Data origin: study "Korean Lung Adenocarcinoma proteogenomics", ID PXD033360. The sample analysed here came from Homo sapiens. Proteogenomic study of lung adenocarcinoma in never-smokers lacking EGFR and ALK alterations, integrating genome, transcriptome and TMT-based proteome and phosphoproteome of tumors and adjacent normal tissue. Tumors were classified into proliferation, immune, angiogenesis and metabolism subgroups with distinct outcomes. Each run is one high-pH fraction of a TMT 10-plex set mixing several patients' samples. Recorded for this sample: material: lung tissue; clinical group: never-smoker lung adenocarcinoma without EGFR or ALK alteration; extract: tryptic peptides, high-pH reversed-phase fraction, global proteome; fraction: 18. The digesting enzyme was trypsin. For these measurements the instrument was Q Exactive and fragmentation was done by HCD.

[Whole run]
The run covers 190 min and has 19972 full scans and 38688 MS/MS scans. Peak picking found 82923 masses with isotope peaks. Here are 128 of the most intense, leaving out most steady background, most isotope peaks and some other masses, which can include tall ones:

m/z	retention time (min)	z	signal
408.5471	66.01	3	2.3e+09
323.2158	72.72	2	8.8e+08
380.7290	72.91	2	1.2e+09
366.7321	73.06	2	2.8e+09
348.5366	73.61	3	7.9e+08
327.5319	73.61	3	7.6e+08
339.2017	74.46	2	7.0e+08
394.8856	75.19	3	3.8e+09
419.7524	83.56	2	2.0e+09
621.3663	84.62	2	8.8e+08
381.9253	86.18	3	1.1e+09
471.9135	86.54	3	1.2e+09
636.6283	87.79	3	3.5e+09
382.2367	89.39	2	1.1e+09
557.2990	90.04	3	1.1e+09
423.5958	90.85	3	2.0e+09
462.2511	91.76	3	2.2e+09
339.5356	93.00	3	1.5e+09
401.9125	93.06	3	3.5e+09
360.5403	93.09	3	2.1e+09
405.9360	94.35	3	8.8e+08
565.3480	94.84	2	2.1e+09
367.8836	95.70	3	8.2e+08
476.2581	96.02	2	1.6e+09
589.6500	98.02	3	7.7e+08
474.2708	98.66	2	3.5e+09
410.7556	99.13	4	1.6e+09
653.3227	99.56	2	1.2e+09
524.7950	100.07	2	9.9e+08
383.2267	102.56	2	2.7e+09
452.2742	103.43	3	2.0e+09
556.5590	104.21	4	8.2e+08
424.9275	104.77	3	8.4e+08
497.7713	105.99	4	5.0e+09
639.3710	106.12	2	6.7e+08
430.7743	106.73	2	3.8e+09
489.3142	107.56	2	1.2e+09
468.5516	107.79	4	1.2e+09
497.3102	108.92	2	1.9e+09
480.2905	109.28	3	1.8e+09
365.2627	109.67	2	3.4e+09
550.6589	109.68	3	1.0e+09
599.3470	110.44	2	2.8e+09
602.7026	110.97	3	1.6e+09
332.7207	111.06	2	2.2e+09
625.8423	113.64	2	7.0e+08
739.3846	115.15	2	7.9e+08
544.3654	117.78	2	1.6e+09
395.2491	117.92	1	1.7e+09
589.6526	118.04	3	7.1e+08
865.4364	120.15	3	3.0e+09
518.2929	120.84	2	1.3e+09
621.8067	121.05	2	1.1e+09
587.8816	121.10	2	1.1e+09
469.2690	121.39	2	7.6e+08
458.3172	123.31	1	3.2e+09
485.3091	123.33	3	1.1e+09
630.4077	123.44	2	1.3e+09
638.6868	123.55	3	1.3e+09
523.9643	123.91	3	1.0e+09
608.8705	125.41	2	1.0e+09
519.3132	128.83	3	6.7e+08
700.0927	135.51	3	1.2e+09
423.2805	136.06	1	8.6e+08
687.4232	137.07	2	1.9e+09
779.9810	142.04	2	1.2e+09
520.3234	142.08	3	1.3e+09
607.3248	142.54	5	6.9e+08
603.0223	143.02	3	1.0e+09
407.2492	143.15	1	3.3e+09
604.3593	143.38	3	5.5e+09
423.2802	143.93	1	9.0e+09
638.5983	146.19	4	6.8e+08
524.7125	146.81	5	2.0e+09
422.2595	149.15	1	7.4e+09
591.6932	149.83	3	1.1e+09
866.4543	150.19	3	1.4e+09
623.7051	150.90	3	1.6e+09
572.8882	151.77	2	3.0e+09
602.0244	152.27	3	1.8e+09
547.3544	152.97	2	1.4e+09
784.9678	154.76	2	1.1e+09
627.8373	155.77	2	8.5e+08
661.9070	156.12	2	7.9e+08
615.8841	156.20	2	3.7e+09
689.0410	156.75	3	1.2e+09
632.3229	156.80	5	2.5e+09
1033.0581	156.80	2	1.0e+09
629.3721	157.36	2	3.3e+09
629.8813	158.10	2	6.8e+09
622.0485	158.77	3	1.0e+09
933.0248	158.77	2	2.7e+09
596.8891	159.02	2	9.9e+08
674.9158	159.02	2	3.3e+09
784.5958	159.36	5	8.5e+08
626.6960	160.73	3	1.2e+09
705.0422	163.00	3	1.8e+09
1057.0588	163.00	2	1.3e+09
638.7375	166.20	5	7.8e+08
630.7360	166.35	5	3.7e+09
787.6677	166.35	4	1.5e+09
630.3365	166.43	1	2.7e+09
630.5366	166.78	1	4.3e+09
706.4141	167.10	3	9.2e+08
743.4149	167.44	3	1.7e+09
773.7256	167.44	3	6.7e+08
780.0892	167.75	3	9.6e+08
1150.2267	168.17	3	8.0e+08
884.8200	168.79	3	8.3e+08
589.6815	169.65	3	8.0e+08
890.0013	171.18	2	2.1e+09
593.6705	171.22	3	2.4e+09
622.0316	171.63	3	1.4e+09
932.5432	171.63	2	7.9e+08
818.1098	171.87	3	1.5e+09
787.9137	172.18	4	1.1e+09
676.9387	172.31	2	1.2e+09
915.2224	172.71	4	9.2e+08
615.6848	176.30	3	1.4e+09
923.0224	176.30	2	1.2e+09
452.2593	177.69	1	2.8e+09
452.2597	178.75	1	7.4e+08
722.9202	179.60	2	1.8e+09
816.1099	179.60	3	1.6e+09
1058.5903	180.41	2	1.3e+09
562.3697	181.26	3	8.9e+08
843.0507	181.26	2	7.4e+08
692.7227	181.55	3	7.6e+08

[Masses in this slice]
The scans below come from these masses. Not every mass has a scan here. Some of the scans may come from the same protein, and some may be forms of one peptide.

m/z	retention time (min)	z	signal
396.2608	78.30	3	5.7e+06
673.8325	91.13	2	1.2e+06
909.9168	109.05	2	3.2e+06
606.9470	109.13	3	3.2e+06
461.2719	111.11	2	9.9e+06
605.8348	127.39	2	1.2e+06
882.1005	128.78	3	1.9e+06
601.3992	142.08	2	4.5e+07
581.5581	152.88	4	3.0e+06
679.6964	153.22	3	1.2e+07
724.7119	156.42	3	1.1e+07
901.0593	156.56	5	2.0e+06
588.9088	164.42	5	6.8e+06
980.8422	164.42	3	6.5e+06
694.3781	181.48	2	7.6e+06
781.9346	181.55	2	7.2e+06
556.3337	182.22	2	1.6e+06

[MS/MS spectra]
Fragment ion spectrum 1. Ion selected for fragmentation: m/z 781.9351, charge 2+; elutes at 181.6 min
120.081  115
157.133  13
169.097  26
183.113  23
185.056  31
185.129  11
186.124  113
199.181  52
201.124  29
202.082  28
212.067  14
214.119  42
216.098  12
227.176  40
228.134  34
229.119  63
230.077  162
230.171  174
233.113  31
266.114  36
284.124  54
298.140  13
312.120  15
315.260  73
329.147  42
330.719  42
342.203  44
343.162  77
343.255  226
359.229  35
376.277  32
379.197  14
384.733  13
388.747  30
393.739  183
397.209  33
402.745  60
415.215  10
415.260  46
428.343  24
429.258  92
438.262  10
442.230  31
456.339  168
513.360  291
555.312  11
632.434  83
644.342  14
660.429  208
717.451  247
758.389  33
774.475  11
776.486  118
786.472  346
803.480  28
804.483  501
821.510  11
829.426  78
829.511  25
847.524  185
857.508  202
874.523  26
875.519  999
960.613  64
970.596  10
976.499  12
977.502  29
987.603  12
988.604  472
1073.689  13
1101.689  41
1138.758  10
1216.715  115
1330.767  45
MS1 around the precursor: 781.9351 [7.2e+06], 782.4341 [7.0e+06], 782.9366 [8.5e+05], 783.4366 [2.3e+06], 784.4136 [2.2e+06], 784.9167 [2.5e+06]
Rank 1: [TMT6plex]-LLGFGSALLDNVD
Confidence in the match: 99%
Other contenders: none close
From: AP-2 complex subunit alpha-1 (AP2A1, O95782)
Fragment annotation: [(233.11, "y2"), (343.26, "b1"), (456.34, "b2"), (513.36, "b3"), (660.43, "b4"), (717.45, "b5"), (804.48, "b6"), (875.52, "b7"), (988.60, "b8"), (1101.69, "b9"), (1216.72, "b10"), (1330.77, "b11"), (329.15, "y3-H2O"), (786.47, "b6-H2O"), (857.51, "b7-H2O"), (970.60, "b8-H2O"), (315.26, "a1"), (428.34, "a2"), (632.43, "a4"), (776.49, "a6"), (847.52, "a7"), (960.61, "a8"), (1073.69, "a9"), (157.13, "int. AL-CO"), (185.13, "int. AL"), (186.12, "int. NV-CO"), (199.18, "int. LL-CO"), (201.12, "int. LD-CO"), (202.08, "int. DN-CO"), (214.12, "int. NV"), (216.10, "int. GSA"), (227.18, "int. LL"), (229.12, "int. LD"), (230.08, "int. DN"), (342.20, "int. LLD"), (343.16, "int. LDN"), (442.23, "int. LDNV"), (120.08, "immonium F"), (230.17, "whole tag")]

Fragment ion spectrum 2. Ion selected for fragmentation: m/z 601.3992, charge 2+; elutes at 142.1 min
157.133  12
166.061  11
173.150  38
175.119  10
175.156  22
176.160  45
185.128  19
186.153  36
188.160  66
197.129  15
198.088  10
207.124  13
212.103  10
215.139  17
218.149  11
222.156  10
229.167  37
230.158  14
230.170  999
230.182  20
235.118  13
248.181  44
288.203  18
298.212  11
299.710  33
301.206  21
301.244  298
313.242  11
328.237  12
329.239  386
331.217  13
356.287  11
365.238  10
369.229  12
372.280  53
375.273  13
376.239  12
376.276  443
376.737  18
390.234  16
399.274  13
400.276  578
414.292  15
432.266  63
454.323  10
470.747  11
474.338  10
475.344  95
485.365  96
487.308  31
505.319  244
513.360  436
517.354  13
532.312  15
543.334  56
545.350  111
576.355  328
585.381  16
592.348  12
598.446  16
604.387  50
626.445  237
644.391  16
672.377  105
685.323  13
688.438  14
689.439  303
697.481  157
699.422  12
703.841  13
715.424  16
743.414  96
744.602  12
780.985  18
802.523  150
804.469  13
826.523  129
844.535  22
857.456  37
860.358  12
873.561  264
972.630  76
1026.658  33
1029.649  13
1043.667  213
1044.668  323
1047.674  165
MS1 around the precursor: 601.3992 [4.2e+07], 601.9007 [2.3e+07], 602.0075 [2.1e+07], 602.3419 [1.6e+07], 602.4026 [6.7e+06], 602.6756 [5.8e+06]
Rank 1: [TMT6plex]-VAILAEK[TMT6plex]
Confidence in the match: 99%
Other contenders: none close
From: AP-2 complex subunit alpha-1 (AP2A1, O95782) (or a close relative)
Fragment annotation: [(376.28, "y1"), (505.32, "y2"), (576.36, "y3"), (689.44, "y4"), (802.52, "y5"), (873.56, "y6"), (329.24, "b1"), (400.28, "b2"), (513.36, "b3"), (626.45, "b4"), (697.48, "b5"), (826.52, "b6"), (487.31, "y2-H2O"), (301.24, "a1"), (372.28, "a2"), (485.37, "a3"), (598.45, "a4"), (157.13, "int. AI-CO"), (185.13, "int. AI"), (298.21, "int. AIL"), (230.17, "whole tag")]
Likely also present: [TMT6plex]-ALEEANTELEVK[TMT6plex] (3+, m/z 602.01): b2 414.29, y2 475.34, b3 543.33, y3 604.39, b4 672.38, b5 743.41, b6 857.46

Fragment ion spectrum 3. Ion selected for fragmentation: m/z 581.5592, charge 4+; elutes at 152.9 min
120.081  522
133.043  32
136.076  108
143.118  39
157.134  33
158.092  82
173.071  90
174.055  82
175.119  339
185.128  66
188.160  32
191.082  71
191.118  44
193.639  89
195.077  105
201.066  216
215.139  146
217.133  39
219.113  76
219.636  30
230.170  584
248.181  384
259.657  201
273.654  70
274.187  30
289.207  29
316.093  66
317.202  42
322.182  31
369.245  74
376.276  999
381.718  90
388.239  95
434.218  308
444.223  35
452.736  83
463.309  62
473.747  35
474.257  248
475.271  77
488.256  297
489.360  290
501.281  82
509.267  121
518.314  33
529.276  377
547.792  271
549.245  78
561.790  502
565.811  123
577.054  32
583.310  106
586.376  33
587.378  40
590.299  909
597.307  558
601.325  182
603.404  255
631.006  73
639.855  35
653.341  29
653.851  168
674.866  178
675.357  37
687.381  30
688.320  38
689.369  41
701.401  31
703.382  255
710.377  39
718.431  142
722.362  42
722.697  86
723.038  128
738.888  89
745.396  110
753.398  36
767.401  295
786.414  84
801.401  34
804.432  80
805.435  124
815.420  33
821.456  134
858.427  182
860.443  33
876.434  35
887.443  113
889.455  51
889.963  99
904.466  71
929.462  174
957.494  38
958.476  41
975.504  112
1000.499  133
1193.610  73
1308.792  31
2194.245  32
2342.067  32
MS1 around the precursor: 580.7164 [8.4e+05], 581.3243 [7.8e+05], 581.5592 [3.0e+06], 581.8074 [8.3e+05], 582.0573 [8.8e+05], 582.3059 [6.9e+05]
Rank 1: [TMT6plex]-RC[Carbamidomethyl]PFGGAFALAAGLRDC[Carbamidomethyl]VR
Confidence in the match: 99%
Other contenders: none close
From: Nicotinate phosphoribosyltransferase (NAPRT, Q6XQN6)
Fragment annotation: [(175.12, "y1"), (274.19, "y2"), (434.22, "y3"), (549.25, "y4"), (473.75, "y8^2+"), (509.27, "y9^2+"), (565.81, "y10^2+"), (601.33, "y11^2+"), (674.87, "y12^2+"), (710.38, "y13^2+"), (738.89, "y14^2+"), (767.40, "y15^2+"), (889.46, "y17^2+"), (193.64, "b1^2+"), (273.65, "b2^2+"), (322.18, "b3^2+"), (904.47, "b6"), (452.74, "b6^2+"), (975.50, "b7"), (488.26, "b7^2+"), (561.79, "b8^2+"), (1193.61, "b9"), (597.31, "b9^2+"), (653.85, "b10^2+"), (689.37, "b11^2+"), (753.40, "b13^2+"), (158.09, "y1-NH3"), (688.32, "y5-NH3"), (801.40, "y6-NH3"), (858.43, "y7-NH3"), (929.46, "y8-NH3"), (1000.50, "y9-NH3"), (529.28, "b2-NH3"), (887.44, "b6-NH3"), (444.22, "b6-NH3^2+"), (957.49, "b7-H2O"), (958.48, "b7-NH3"), (577.05, "precursor-H2O^4+"), (157.13, "int. AL-CO"), (185.13, "int. AL"), (191.12, "int. AF-CO"), (219.11, "int. AF"), (120.08, "immonium F"), (133.04, "immonium C(cam)"), (230.17, "whole tag"), (889.96, "y17^2+ isotope")]

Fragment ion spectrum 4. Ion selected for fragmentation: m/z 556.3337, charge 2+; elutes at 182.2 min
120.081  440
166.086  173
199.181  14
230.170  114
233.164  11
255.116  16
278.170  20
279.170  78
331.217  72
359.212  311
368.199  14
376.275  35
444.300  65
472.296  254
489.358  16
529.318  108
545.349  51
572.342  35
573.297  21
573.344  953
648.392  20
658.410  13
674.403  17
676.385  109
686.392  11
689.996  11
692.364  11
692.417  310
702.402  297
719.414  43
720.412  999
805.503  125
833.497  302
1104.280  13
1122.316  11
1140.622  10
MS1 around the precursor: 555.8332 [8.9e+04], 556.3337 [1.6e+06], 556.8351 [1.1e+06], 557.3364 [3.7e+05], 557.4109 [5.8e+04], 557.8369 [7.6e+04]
Rank 1: [TMT6plex]-ELTFLLF
Confidence in the match: 99%
Other contenders: none close
From: IgG receptor FcRn large subunit p51 (FCGRT, P55899)
Fragment annotation: [(166.09, "y1"), (279.17, "y2"), (359.21, "b1"), (472.30, "b2"), (573.34, "b3"), (720.41, "b4"), (833.50, "b5"), (702.40, "b4-H2O"), (331.22, "a1"), (444.30, "a2"), (545.35, "a3"), (692.42, "a4"), (805.50, "a5"), (120.08, "immonium F"), (230.17, "whole tag")]

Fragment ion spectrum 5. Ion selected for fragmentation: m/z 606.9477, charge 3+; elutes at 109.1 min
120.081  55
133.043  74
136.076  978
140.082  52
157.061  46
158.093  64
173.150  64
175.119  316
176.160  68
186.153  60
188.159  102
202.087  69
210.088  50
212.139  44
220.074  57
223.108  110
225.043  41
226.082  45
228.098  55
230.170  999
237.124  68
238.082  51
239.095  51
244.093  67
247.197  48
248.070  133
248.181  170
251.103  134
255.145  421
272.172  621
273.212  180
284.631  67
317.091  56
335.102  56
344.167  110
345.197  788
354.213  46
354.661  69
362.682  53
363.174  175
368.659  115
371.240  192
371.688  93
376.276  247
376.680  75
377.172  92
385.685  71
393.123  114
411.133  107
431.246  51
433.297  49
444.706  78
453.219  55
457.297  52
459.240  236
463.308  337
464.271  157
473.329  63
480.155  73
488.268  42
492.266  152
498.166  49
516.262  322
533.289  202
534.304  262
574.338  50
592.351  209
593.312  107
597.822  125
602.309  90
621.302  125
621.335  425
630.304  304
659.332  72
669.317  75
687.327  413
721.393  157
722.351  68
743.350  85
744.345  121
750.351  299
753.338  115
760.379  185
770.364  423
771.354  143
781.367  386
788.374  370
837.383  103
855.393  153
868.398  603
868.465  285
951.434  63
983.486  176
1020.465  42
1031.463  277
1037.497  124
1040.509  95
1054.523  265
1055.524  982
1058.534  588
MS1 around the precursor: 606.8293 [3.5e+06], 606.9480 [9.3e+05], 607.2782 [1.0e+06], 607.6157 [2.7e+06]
Rank 1: [TMT6plex]-DNGNGTYSC[Carbamidomethyl]SYVPR
Confidence in the match: 99%
Other contenders: none close
From: Filamin-A (FLNA, P21333)
Fragment annotation: [(175.12, "y1"), (272.17, "y2"), (371.24, "y3"), (534.30, "y4"), (621.34, "y5"), (781.37, "y6"), (868.40, "y7"), (1031.46, "y8"), (345.20, "b1"), (459.24, "b2"), (516.26, "b3"), (630.30, "b4"), (687.33, "b5"), (788.37, "b6"), (951.43, "b7"), (158.09, "y1-NH3"), (255.15, "y2-NH3"), (354.21, "y3-NH3"), (669.32, "b5-H2O"), (770.36, "b6-H2O"), (771.35, "b6-NH3"), (1020.47, "b8-H2O"), (431.25, "a2"), (488.27, "a3"), (602.31, "a4"), (659.33, "a5"), (760.38, "a6"), (220.07, "int. SC[Carbamidomethyl]-CO"), (223.11, "int. YS-CO"), (248.07, "int. SC[Carbamidomethyl]"), (251.10, "int. YS"), (317.09, "int. SC[Carbamidomethyl]S-H2O"), (335.10, "int. SC[Carbamidomethyl]S"), (393.12, "int. YSC[Carbamidomethyl]-H2O"), (411.13, "int. YSC[Carbamidomethyl]"), (498.17, "int. YSC[Carbamidomethyl]S"), (133.04, "immonium C(cam)"), (136.08, "immonium Y"), (230.17, "whole tag")]

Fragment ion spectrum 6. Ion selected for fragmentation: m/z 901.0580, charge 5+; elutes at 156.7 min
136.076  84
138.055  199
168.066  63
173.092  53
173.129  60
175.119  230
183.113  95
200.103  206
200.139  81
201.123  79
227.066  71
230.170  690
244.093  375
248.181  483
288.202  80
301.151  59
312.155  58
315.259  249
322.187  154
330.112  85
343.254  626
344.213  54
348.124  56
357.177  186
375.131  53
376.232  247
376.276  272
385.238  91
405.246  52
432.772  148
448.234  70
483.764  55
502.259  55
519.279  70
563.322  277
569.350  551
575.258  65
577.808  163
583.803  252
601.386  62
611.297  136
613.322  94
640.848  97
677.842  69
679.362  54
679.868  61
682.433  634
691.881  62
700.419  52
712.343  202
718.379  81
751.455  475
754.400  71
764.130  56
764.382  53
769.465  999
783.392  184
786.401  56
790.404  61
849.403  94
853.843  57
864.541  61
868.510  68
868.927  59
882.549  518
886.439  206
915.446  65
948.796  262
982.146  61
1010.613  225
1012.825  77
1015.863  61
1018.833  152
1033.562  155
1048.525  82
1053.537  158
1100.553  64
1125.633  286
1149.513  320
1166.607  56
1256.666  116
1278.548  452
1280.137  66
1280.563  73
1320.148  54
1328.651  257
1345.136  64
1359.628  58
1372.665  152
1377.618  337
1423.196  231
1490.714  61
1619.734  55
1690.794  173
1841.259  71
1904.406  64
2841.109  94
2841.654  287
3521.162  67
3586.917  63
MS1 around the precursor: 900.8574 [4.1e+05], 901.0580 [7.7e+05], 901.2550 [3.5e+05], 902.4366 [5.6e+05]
Rank 1: [TMT6plex]-IPEISIQDMTAQVTSPSGK[TMT6plex]THEAEIVEGENHTYC[Carbamidomethyl]IR picked at isotope +2
Confidence in the match: 98%
Other contenders: none close
From: Filamin-A (FLNA, P21333)
Fragment annotation: [(175.12, "y1"), (288.20, "y2"), (448.23, "y3"), (611.30, "y4"), (712.34, "y5"), (849.40, "y6"), (1149.51, "y9"), (575.26, "y9^2+"), (1278.55, "y10"), (1377.62, "y11"), (1490.71, "y12"), (1619.73, "y13"), (1690.79, "y14"), (1328.65, "y21^2+"), (948.80, "y23^3+"), (343.25, "b1"), (569.35, "b3"), (682.43, "b4"), (769.47, "b5"), (882.55, "b6"), (1010.61, "b7"), (1125.63, "b8"), (1256.67, "b9"), (1320.15, "y21-NH3^2+"), (751.46, "b5-H2O"), (864.54, "b6-H2O"), (315.26, "a1"), (173.09, "int. TA"), (173.13, "int. IS-CO"), (183.11, "int. IS-H2O"), (200.10, "int. AQ"), (201.12, "int. IS"), (244.09, "int. QD"), (301.15, "int. TAQ"), (330.11, "int. DMT-H2O"), (348.12, "int. DMT"), (357.18, "int. IQD"), (375.13, "int. QDM"), (700.42, "int. PSGK[TMT6plex]T"), (136.08, "immonium Y"), (230.17, "whole tag")]

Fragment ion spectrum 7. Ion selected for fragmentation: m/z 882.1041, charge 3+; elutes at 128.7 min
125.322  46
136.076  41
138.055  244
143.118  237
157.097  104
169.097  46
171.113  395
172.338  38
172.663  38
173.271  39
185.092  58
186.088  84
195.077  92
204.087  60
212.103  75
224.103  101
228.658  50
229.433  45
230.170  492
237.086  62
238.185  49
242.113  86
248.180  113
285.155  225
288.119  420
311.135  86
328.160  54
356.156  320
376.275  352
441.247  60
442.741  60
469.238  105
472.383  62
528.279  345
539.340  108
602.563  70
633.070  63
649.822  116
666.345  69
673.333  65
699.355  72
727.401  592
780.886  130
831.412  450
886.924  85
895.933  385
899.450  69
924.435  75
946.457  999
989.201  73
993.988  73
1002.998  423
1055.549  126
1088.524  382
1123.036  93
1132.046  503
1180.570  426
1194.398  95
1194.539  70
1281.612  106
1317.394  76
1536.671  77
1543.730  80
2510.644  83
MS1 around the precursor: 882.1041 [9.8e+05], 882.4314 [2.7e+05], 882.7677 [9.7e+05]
Rank 1: VANPSGNLTETYVQDRGDGMYK[TMT6plex]
Confidence in the match: 99%
Other contenders: none close
From: Filamin-A (FLNA, P21333)
Fragment annotation: [(376.28, "y1"), (539.34, "y2"), (727.40, "y4"), (899.45, "y6"), (1055.55, "y7"), (528.28, "y7^2+"), (649.82, "y9^2+"), (699.36, "y10^2+"), (780.89, "y11^2+"), (831.41, "y12^2+"), (895.93, "y13^2+"), (946.46, "y14^2+"), (1003.00, "y15^2+"), (1088.52, "y17^2+"), (1132.05, "y18^2+"), (1180.57, "y19^2+"), (171.11, "b2"), (285.16, "b3"), (469.24, "b5"), (1281.61, "y9-NH3"), (1543.73, "y11-NH3"), (886.92, "y13-H2O^2+"), (993.99, "y15-H2O^2+"), (1123.04, "y18-H2O^2+"), (143.12, "a2"), (441.25, "a5"), (157.10, "int. PS-CO"), (185.09, "int. PS"), (186.09, "int. AN"), (212.10, "int. NP"), (224.10, "int. PSG-H2O"), (242.11, "int. PSG"), (356.16, "int. NPSG"), (136.08, "immonium Y"), (230.17, "whole tag")]

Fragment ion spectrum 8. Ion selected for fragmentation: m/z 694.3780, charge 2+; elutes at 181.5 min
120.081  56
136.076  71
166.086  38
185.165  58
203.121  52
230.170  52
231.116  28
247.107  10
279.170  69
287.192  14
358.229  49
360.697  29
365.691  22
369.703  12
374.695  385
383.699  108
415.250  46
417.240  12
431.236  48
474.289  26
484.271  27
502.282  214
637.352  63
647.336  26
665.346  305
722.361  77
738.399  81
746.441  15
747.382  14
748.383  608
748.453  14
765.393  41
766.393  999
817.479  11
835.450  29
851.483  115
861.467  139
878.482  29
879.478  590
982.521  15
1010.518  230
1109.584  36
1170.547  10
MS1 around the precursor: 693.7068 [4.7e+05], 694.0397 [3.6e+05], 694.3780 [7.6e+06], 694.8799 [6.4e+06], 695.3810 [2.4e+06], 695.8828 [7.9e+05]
Rank 1: [TMT6plex]-GAGSYTIMVLF
Confidence in the match: 99%
Other contenders: none close
From: Filamin-A (FLNA, P21333)
Fragment annotation: [(166.09, "y1"), (279.17, "y2"), (287.19, "b1"), (358.23, "b2"), (415.25, "b3"), (502.28, "b4"), (665.35, "b5"), (766.39, "b6"), (879.48, "b7"), (1010.52, "b8"), (1109.58, "b9"), (484.27, "b4-H2O"), (647.34, "b5-H2O"), (748.38, "b6-H2O"), (861.47, "b7-H2O"), (474.29, "a4"), (637.35, "a5"), (738.40, "a6"), (851.48, "a7"), (982.52, "a8"), (203.12, "int. MV-CO"), (231.12, "int. MV"), (120.08, "immonium F"), (136.08, "immonium Y"), (230.17, "whole tag")]

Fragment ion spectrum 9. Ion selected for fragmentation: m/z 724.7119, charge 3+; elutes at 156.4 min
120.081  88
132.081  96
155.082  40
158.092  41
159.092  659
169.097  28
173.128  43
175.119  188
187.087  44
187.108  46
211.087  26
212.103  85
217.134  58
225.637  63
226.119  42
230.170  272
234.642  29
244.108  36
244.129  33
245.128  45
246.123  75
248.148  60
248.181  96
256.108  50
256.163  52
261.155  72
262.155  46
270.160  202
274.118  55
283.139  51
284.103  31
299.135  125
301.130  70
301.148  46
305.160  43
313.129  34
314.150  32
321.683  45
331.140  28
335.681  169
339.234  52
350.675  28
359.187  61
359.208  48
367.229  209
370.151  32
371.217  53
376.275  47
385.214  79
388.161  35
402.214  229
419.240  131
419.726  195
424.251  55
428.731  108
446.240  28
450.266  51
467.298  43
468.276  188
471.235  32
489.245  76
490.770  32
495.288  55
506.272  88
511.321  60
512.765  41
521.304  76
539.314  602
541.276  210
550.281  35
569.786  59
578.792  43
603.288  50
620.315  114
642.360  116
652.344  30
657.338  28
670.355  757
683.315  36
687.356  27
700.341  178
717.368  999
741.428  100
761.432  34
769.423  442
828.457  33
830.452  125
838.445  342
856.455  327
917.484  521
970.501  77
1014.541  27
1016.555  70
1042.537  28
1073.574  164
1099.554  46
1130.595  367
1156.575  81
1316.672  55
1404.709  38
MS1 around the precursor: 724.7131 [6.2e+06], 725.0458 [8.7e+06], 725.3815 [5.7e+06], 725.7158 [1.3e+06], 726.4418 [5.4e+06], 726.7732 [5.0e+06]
Rank 1: [TMT6plex]-HTAMVSWGGVSIPNSPFR
Confidence in the match: 99%
Other contenders: none close
From: Filamin-A (FLNA, P21333)
Fragment annotation: [(175.12, "y1"), (419.24, "y3"), (506.27, "y4"), (620.32, "y5"), (717.37, "y6"), (359.19, "y6^2+"), (830.45, "y7"), (917.48, "y8"), (1016.56, "y9"), (1073.57, "y10"), (1130.60, "y11"), (1316.67, "y12"), (367.23, "b1"), (468.28, "b2"), (234.64, "b2^2+"), (539.31, "b3"), (270.16, "b3^2+"), (670.36, "b4"), (335.68, "b4^2+"), (769.42, "b5"), (385.21, "b5^2+"), (856.46, "b6"), (428.73, "b6^2+"), (1042.54, "b7"), (1099.55, "b8"), (550.28, "b8^2+"), (1156.58, "b9"), (578.79, "b9^2+"), (158.09, "y1-NH3"), (305.16, "y2-NH3"), (402.21, "y3-NH3"), (489.25, "y4-NH3"), (245.13, "y4-NH3^2+"), (603.29, "y5-NH3"), (700.34, "y6-NH3"), (350.68, "y6-NH3^2+"), (450.27, "b2-H2O"), (225.64, "b2-H2O^2+"), (521.30, "b3-H2O"), (261.16, "b3-H2O^2+"), (652.34, "b4-H2O"), (838.45, "b6-H2O"), (419.73, "b6-H2O^2+"), (512.77, "b7-H2O^2+"), (541.28, "b8-H2O^2+"), (569.79, "b9-H2O^2+"), (339.23, "a1"), (511.32, "a3"), (642.36, "a4"), (741.43, "a5"), (828.46, "a6"), (1014.54, "a7"), (169.10, "int. VS-H2O"), (187.11, "int. VS"), (212.10, "int. PN"), (226.12, "int. GVS-H2O"), (244.11, "int. WG"), (244.13, "int. GVS"), (246.12, "int. SW-CO"), (256.11, "int. SW-H2O"), (274.12, "int. SW"), (299.14, "int. PNS"), (301.13, "int. WGG"), (301.15, "int. GGVS"), (313.13, "int. SWG-H2O"), (331.14, "int. SWG"), (388.16, "int. SWGG"), (120.08, "immonium F"), (159.09, "immonium W"), (230.17, "whole tag")]

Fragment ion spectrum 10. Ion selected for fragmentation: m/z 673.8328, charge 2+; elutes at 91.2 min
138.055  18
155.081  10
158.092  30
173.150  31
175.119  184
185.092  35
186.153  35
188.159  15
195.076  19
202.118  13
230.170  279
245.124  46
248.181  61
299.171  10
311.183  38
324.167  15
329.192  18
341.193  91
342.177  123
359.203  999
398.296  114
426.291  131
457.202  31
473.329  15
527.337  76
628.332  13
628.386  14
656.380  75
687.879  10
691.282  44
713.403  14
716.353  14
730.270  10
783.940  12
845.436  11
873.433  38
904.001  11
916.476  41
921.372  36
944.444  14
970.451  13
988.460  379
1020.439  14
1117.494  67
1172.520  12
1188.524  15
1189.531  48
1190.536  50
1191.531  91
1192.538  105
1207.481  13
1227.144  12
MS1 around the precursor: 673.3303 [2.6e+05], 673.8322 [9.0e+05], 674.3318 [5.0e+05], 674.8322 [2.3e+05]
Rank 1: [TMT6plex]-PVTEGC[Carbamidomethyl]DPSR
Confidence in the match: 99%
Other contenders: none close
From: Filamin-A (FLNA, P21333)
Fragment annotation: [(175.12, "y1"), (359.20, "y3"), (691.28, "y6"), (921.37, "y8"), (1020.44, "y9"), (426.29, "b2"), (527.34, "b3"), (656.38, "b4"), (713.40, "b5"), (873.43, "b6"), (988.46, "b7"), (158.09, "y1-NH3"), (245.12, "y2-NH3"), (341.19, "y3-H2O"), (342.18, "y3-NH3"), (457.20, "y4-NH3"), (970.45, "b7-H2O"), (398.30, "a2"), (628.39, "a4"), (845.44, "a6"), (185.09, "int. PS"), (230.17, "whole tag")]

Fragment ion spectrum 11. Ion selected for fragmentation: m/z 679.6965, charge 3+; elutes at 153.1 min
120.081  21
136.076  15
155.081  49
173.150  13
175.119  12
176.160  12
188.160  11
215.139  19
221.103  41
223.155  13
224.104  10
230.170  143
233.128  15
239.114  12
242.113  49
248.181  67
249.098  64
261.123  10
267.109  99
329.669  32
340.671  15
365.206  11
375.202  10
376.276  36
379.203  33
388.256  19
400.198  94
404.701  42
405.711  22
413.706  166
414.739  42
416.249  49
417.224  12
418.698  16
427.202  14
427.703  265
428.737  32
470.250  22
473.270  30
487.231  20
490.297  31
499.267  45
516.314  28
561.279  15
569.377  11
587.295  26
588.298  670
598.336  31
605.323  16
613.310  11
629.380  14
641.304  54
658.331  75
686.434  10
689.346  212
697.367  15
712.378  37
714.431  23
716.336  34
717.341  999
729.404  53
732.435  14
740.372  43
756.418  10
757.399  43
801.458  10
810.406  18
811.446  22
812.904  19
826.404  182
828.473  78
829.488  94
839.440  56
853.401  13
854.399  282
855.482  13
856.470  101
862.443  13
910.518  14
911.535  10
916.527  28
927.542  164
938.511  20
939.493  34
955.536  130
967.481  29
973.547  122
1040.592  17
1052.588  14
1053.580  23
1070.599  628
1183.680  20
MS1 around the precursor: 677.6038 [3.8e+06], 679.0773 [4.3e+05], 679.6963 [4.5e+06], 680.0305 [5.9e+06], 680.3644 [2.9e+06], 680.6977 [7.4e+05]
Rank 1: [TMT6plex]-WGDEHIPGSPYRVVVP
Confidence in the match: 99%
Other contenders: none close
From: Filamin-A (FLNA, P21333)
Fragment annotation: [(215.14, "y2"), (569.38, "y5"), (732.44, "y6"), (829.49, "y7"), (916.53, "y8"), (973.55, "y9"), (1070.60, "y10"), (1183.68, "y11"), (416.25, "b1"), (473.27, "b2"), (588.30, "b3"), (717.34, "b4"), (854.40, "b5"), (427.70, "b5^2+"), (967.48, "b6"), (561.28, "b8^2+"), (812.90, "b12^2+"), (862.44, "b13^2+"), (955.54, "y9-H2O"), (1052.59, "y10-H2O"), (1053.58, "y10-NH3"), (418.70, "b5-H2O^2+"), (388.26, "a1"), (689.35, "a4"), (826.40, "a5"), (939.49, "a6"), (155.08, "int. PG"), (224.10, "int. PGS-H2O"), (233.13, "int. PY-CO"), (239.11, "int. EH-CO"), (242.11, "int. PGS"), (249.10, "int. EH-H2O"), (261.12, "int. PY"), (267.11, "int. EH"), (417.22, "int. PYR"), (658.33, "int. PGSPYR"), (714.43, "int. PYRVVV"), (136.08, "immonium Y"), (230.17, "whole tag")]

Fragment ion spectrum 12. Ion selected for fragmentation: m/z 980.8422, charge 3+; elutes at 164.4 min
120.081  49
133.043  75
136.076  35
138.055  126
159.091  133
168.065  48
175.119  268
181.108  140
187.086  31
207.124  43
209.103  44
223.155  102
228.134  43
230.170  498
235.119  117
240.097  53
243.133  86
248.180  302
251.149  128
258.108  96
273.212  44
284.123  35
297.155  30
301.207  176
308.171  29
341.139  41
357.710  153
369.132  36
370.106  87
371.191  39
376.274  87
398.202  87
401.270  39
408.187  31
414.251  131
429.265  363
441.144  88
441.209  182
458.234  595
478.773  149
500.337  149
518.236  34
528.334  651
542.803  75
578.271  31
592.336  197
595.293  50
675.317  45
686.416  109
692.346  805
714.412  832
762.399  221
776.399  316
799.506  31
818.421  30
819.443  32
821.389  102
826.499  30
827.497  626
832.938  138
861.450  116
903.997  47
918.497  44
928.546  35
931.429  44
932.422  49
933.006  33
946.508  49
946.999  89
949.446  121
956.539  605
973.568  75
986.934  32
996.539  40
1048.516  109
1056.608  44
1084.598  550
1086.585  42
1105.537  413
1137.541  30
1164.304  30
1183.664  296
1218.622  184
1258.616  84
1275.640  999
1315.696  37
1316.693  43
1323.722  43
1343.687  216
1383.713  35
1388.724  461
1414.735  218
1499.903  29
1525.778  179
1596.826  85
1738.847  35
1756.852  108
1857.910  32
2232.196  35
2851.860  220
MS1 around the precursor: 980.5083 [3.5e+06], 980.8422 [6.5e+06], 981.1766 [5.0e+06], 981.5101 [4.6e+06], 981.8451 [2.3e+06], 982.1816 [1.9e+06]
Rank 1: [TMT6plex]-AQVWLEQVC[Carbamidomethyl]AHLGLGVQEPHPGER picked at isotope +1
Confidence in the match: 99%
Other contenders: none close
From: Nicotinate phosphoribosyltransferase (NAPRT, Q6XQN6)
Fragment annotation: [(175.12, "y1"), (458.23, "y4"), (595.29, "y5"), (692.35, "y6"), (821.39, "y7"), (949.45, "y8"), (1048.52, "y9"), (1105.54, "y10"), (1218.62, "y11"), (1275.64, "y12"), (1388.72, "y13"), (1525.78, "y14"), (1596.83, "y15"), (1756.85, "y16"), (301.21, "b1"), (429.27, "b2"), (528.33, "b3"), (714.41, "b4"), (827.50, "b5"), (956.54, "b6"), (1084.60, "b7"), (1183.66, "b8"), (1343.69, "b9"), (1414.74, "b10"), (776.40, "b11^2+"), (832.94, "b12^2+"), (861.45, "b13^2+"), (946.51, "b15^2+"), (441.21, "y4-NH3"), (578.27, "y5-NH3"), (675.32, "y6-NH3"), (931.43, "y8-H2O"), (932.42, "y8-NH3"), (1258.62, "y12-NH3"), (1738.85, "y16-H2O"), (273.21, "a1"), (401.27, "a2"), (500.34, "a3"), (686.42, "a4"), (799.51, "a5"), (928.55, "a6"), (1056.61, "a7"), (1315.70, "a9"), (181.11, "int. AH-CO"), (207.12, "int. PH-CO"), (209.10, "int. AH"), (223.16, "int. HL-CO"), (228.13, "int. QV"), (235.12, "int. PH"), (240.10, "int. EQ-H2O"), (243.13, "int. LE"), (251.15, "int. HL"), (258.11, "int. EQ"), (284.12, "int. PGE"), (308.17, "int. HLG"), (369.13, "int. C[Carbamidomethyl]AH"), (371.19, "int. LEQ"), (518.24, "int. PHPGE"), (133.04, "immonium C(cam)"), (159.09, "immonium W"), (230.17, "whole tag"), (1316.69, "a9 isotope")]

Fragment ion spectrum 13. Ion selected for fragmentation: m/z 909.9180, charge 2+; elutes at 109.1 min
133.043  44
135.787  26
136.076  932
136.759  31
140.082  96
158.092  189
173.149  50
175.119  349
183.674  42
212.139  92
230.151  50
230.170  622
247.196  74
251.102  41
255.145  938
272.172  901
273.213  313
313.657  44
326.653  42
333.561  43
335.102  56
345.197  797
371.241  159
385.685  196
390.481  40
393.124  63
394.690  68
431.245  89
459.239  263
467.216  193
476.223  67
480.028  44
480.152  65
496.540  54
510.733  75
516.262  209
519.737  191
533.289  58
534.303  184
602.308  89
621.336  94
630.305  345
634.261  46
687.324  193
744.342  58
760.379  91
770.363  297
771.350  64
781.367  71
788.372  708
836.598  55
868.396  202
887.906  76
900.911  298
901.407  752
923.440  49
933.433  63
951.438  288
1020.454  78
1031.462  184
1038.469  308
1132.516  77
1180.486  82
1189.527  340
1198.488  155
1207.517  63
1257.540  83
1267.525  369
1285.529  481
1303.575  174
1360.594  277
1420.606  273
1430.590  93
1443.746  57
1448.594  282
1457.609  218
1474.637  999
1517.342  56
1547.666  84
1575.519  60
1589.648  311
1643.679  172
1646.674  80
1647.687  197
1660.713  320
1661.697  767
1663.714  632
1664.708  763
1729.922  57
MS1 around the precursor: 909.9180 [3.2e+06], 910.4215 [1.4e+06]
The same neutral mass as scan 5, in a different charge state and at about the same time. The peaks in common include scan 5's y1, y2, y3, y4, y5, y6, y7 and y8.
Rank 1: [TMT6plex]-DNGNGTYSC[Carbamidomethyl]SYVPR
Confidence in the match: 99%
Other contenders: none close
From: Filamin-A (FLNA, P21333)
Fragment annotation: [(175.12, "y1"), (272.17, "y2"), (371.24, "y3"), (534.30, "y4"), (621.34, "y5"), (781.37, "y6"), (868.40, "y7"), (1031.46, "y8"), (1132.52, "y9"), (1189.53, "y10"), (1303.58, "y11"), (1360.59, "y12"), (1474.64, "y13"), (345.20, "b1"), (459.24, "b2"), (516.26, "b3"), (630.31, "b4"), (687.32, "b5"), (788.37, "b6"), (951.44, "b7"), (1038.47, "b8"), (1198.49, "b9"), (1285.53, "b10"), (1448.59, "b11"), (1547.67, "b12"), (158.09, "y1-NH3"), (255.15, "y2-NH3"), (1457.61, "y13-NH3"), (770.36, "b6-H2O"), (771.35, "b6-NH3"), (933.43, "b7-H2O"), (1020.45, "b8-H2O"), (1180.49, "b9-H2O"), (1267.53, "b10-H2O"), (1430.59, "b11-H2O"), (431.25, "a2"), (602.31, "a4"), (760.38, "a6"), (923.44, "a7"), (1257.54, "a10"), (1420.61, "a11"), (900.91, "precursor-H2O^2+"), (901.41, "precursor-NH3^2+"), (251.10, "int. YS"), (335.10, "int. SC[Carbamidomethyl]S"), (133.04, "immonium C(cam)"), (136.08, "immonium Y"), (230.17, "whole tag")]

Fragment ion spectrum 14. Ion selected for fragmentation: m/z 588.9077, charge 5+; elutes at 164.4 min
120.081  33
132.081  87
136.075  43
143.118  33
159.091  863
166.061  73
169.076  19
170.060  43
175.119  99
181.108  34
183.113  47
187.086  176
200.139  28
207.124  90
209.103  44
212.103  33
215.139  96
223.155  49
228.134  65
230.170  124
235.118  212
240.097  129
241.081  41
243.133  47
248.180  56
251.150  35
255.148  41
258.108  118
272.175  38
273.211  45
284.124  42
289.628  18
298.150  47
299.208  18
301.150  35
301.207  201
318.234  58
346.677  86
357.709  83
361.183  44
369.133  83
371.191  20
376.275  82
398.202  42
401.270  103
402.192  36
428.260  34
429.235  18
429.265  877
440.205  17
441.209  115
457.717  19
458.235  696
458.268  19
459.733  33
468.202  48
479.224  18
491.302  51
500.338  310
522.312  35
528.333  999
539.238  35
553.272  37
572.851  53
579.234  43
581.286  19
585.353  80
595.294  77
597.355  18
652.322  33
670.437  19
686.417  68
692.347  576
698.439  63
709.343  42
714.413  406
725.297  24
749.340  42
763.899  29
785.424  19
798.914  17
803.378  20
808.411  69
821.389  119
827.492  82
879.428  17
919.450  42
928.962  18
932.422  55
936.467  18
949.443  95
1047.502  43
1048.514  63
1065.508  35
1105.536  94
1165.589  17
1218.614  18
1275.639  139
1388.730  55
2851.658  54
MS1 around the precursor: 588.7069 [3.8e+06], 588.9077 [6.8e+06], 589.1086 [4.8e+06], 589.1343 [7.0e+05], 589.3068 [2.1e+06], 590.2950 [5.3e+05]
Rank 1: [TMT6plex]-AQVWLEQVC[Carbamidomethyl]AHLGLGVQEPHPGER picked at isotope +1
Confidence in the match: 95%
Other contenders: none close
From: Nicotinate phosphoribosyltransferase (NAPRT, Q6XQN6)
Fragment annotation: [(175.12, "y1"), (361.18, "y3"), (458.24, "y4"), (595.29, "y5"), (298.15, "y5^2+"), (692.35, "y6"), (346.68, "y6^2+"), (821.39, "y7"), (949.44, "y8"), (1048.51, "y9"), (1105.54, "y10"), (553.27, "y10^2+"), (1218.61, "y11"), (1275.64, "y12"), (1388.73, "y13"), (798.91, "y15^2+"), (301.21, "b1"), (429.27, "b2"), (528.33, "b3"), (714.41, "b4"), (827.49, "b5"), (441.21, "y4-NH3"), (803.38, "y7-H2O"), (402.19, "y7-H2O^2+"), (932.42, "y8-NH3"), (919.45, "y17-H2O^2+"), (273.21, "a1"), (401.27, "a2"), (500.34, "a3"), (686.42, "a4"), (181.11, "int. AH-CO"), (200.14, "int. QV-CO"), (207.12, "int. PH-CO"), (209.10, "int. AH"), (215.14, "int. LE-CO"), (223.16, "int. HL-CO"), (228.13, "int. QV"), (235.12, "int. PH"), (240.10, "int. EQ-H2O"), (243.13, "int. LE"), (251.15, "int. HL"), (258.11, "int. EQ"), (284.12, "int. PGE"), (369.13, "int. C[Carbamidomethyl]AH"), (371.19, "int. LEQ"), (468.20, "int. VC[Carbamidomethyl]AH"), (159.09, "immonium W"), (230.17, "whole tag")]

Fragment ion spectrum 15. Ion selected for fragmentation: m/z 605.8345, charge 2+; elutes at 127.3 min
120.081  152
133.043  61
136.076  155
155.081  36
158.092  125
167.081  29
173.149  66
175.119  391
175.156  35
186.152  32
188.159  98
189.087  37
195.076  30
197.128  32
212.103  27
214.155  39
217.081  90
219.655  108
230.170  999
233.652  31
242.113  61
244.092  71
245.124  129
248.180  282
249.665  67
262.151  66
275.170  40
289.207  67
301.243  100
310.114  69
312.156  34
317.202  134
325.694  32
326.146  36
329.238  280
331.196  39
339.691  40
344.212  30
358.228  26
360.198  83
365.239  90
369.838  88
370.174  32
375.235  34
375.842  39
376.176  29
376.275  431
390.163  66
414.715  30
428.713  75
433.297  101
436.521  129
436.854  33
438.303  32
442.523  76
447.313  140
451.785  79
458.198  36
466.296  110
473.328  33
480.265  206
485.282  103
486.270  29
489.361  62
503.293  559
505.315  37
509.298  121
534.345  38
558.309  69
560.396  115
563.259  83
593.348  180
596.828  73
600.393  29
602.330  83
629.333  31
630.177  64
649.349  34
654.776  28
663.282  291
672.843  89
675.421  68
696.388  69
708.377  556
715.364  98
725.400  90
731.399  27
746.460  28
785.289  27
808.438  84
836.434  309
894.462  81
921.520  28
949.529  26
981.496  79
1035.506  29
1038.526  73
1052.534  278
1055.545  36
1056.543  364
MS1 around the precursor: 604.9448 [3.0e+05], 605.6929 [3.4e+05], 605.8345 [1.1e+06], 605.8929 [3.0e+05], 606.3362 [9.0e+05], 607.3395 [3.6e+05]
Rank 1: [TMT6plex]-SYLDQISR
Confidence in the match: 99%
Other contenders: none close
From: Proteasome activator complex subunit 3 (PSME3, P61289)
Fragment annotation: [(175.12, "y1"), (262.15, "y2"), (375.24, "y3"), (503.29, "y4"), (731.40, "y6"), (894.46, "y7"), (317.20, "b1"), (480.27, "b2"), (593.35, "b3"), (708.38, "b4"), (836.43, "b5"), (158.09, "y1-NH3"), (245.12, "y2-NH3"), (485.28, "y4-H2O"), (486.27, "y4-NH3"), (289.21, "a1"), (808.44, "a5"), (596.83, "precursor-H2O^2+"), (136.08, "immonium Y"), (230.17, "whole tag")]

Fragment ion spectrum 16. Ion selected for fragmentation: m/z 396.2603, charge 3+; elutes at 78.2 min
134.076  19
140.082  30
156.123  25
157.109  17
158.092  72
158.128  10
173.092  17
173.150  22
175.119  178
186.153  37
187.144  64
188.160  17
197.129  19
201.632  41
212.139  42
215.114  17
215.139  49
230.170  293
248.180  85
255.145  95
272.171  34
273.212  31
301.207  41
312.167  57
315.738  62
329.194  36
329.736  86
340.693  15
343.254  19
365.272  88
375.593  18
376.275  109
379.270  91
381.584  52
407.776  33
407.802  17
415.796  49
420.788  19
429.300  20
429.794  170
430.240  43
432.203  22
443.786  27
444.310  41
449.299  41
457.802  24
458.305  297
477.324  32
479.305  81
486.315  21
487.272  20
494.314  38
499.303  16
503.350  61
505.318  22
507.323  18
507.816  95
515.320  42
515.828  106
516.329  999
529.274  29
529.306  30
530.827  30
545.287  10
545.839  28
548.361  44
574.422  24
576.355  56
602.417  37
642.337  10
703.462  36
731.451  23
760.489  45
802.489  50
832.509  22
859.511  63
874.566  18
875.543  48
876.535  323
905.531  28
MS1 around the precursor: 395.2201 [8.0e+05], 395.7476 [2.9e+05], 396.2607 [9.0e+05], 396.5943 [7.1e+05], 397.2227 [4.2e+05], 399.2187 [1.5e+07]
Rank 1: [TMT6plex]-AK[TMT6plex]VTGPR
Confidence in the match: 99%
Other contenders: none close
From: Filamin-A (FLNA, P21333) (or a close relative)
Fragment annotation: [(175.12, "y1"), (272.17, "y2"), (329.19, "y3"), (430.24, "y4"), (529.31, "y5"), (443.79, "y6^2+"), (301.21, "b1"), (329.74, "b2^2+"), (379.27, "b3^2+"), (429.79, "b4^2+"), (458.31, "b5^2+"), (157.11, "y1-H2O"), (158.09, "y1-NH3"), (255.15, "y2-NH3"), (312.17, "y3-NH3"), (420.79, "b4-H2O^2+"), (449.30, "b5-H2O^2+"), (273.21, "a1"), (230.17, "whole tag")]

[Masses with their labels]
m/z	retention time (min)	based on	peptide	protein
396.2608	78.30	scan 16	[TMT6plex]-AK[TMT6plex]VTGPR	FLNA (or a close relative)
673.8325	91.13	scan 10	[TMT6plex]-PVTEGC[Carbamidomethyl]DPSR	FLNA
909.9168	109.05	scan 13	[TMT6plex]-DNGNGTYSC[Carbamidomethyl]SYVPR	FLNA
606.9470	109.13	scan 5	[TMT6plex]-DNGNGTYSC[Carbamidomethyl]SYVPR	FLNA
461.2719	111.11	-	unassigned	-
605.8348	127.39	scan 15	[TMT6plex]-SYLDQISR	PSME3
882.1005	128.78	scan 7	VANPSGNLTETYVQDRGDGMYK[TMT6plex]	FLNA
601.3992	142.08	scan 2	[TMT6plex]-VAILAEK[TMT6plex]	AP2A1 (or a close relative)
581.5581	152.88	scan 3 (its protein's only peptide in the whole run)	[TMT6plex]-RC[Carbamidomethyl]PFGGAFALAAGLRDC[Carbamidomethyl]VR	NAPRT (rests on one peptide)
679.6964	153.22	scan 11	[TMT6plex]-WGDEHIPGSPYRVVVP	FLNA
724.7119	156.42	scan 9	[TMT6plex]-HTAMVSWGGVSIPNSPFR	FLNA
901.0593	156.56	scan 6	[TMT6plex]-IPEISIQDMTAQVTSPSGK[TMT6plex]THEAEIVEGENHTYC[Carbamidomethyl]IR picked at isotope +2	FLNA
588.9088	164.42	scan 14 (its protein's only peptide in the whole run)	[TMT6plex]-AQVWLEQVC[Carbamidomethyl]AHLGLGVQEPHPGER picked at isotope +1	NAPRT (rests on one peptide)
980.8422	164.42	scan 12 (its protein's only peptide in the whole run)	[TMT6plex]-AQVWLEQVC[Carbamidomethyl]AHLGLGVQEPHPGER picked at isotope +1	NAPRT (rests on one peptide)
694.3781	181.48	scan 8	[TMT6plex]-GAGSYTIMVLF	FLNA
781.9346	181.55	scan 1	[TMT6plex]-LLGFGSALLDNVD	AP2A1
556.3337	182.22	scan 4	[TMT6plex]-ELTFLLF	FCGRT

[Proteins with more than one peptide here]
- Scans 1 and 2: 2 peptides of AP-2 complex subunit alpha-1 (AP2A1, O95782). These scans cover residues 428-434 and 908-920 of its 977 residues. 1 of the peptides could also come from a close relative.
- Scans 3, 12 and 14: 2 peptides of Nicotinate phosphoribosyltransferase (NAPRT, Q6XQN6). These scans cover residues 47-65 and 246-269 of its 538 residues.
- Scans 5, 6, 7, 8, 9, 10, 11, 13 and 16: 8 peptides of Filamin-A (FLNA, P21333). These scans cover residues 725-738, 743-760, 842-852, 1297-1318, 1348-1357, 2166-2201, 2514-2520 and 2632-2647 of its 2647 residues. 1 of the peptides could also come from a close relative.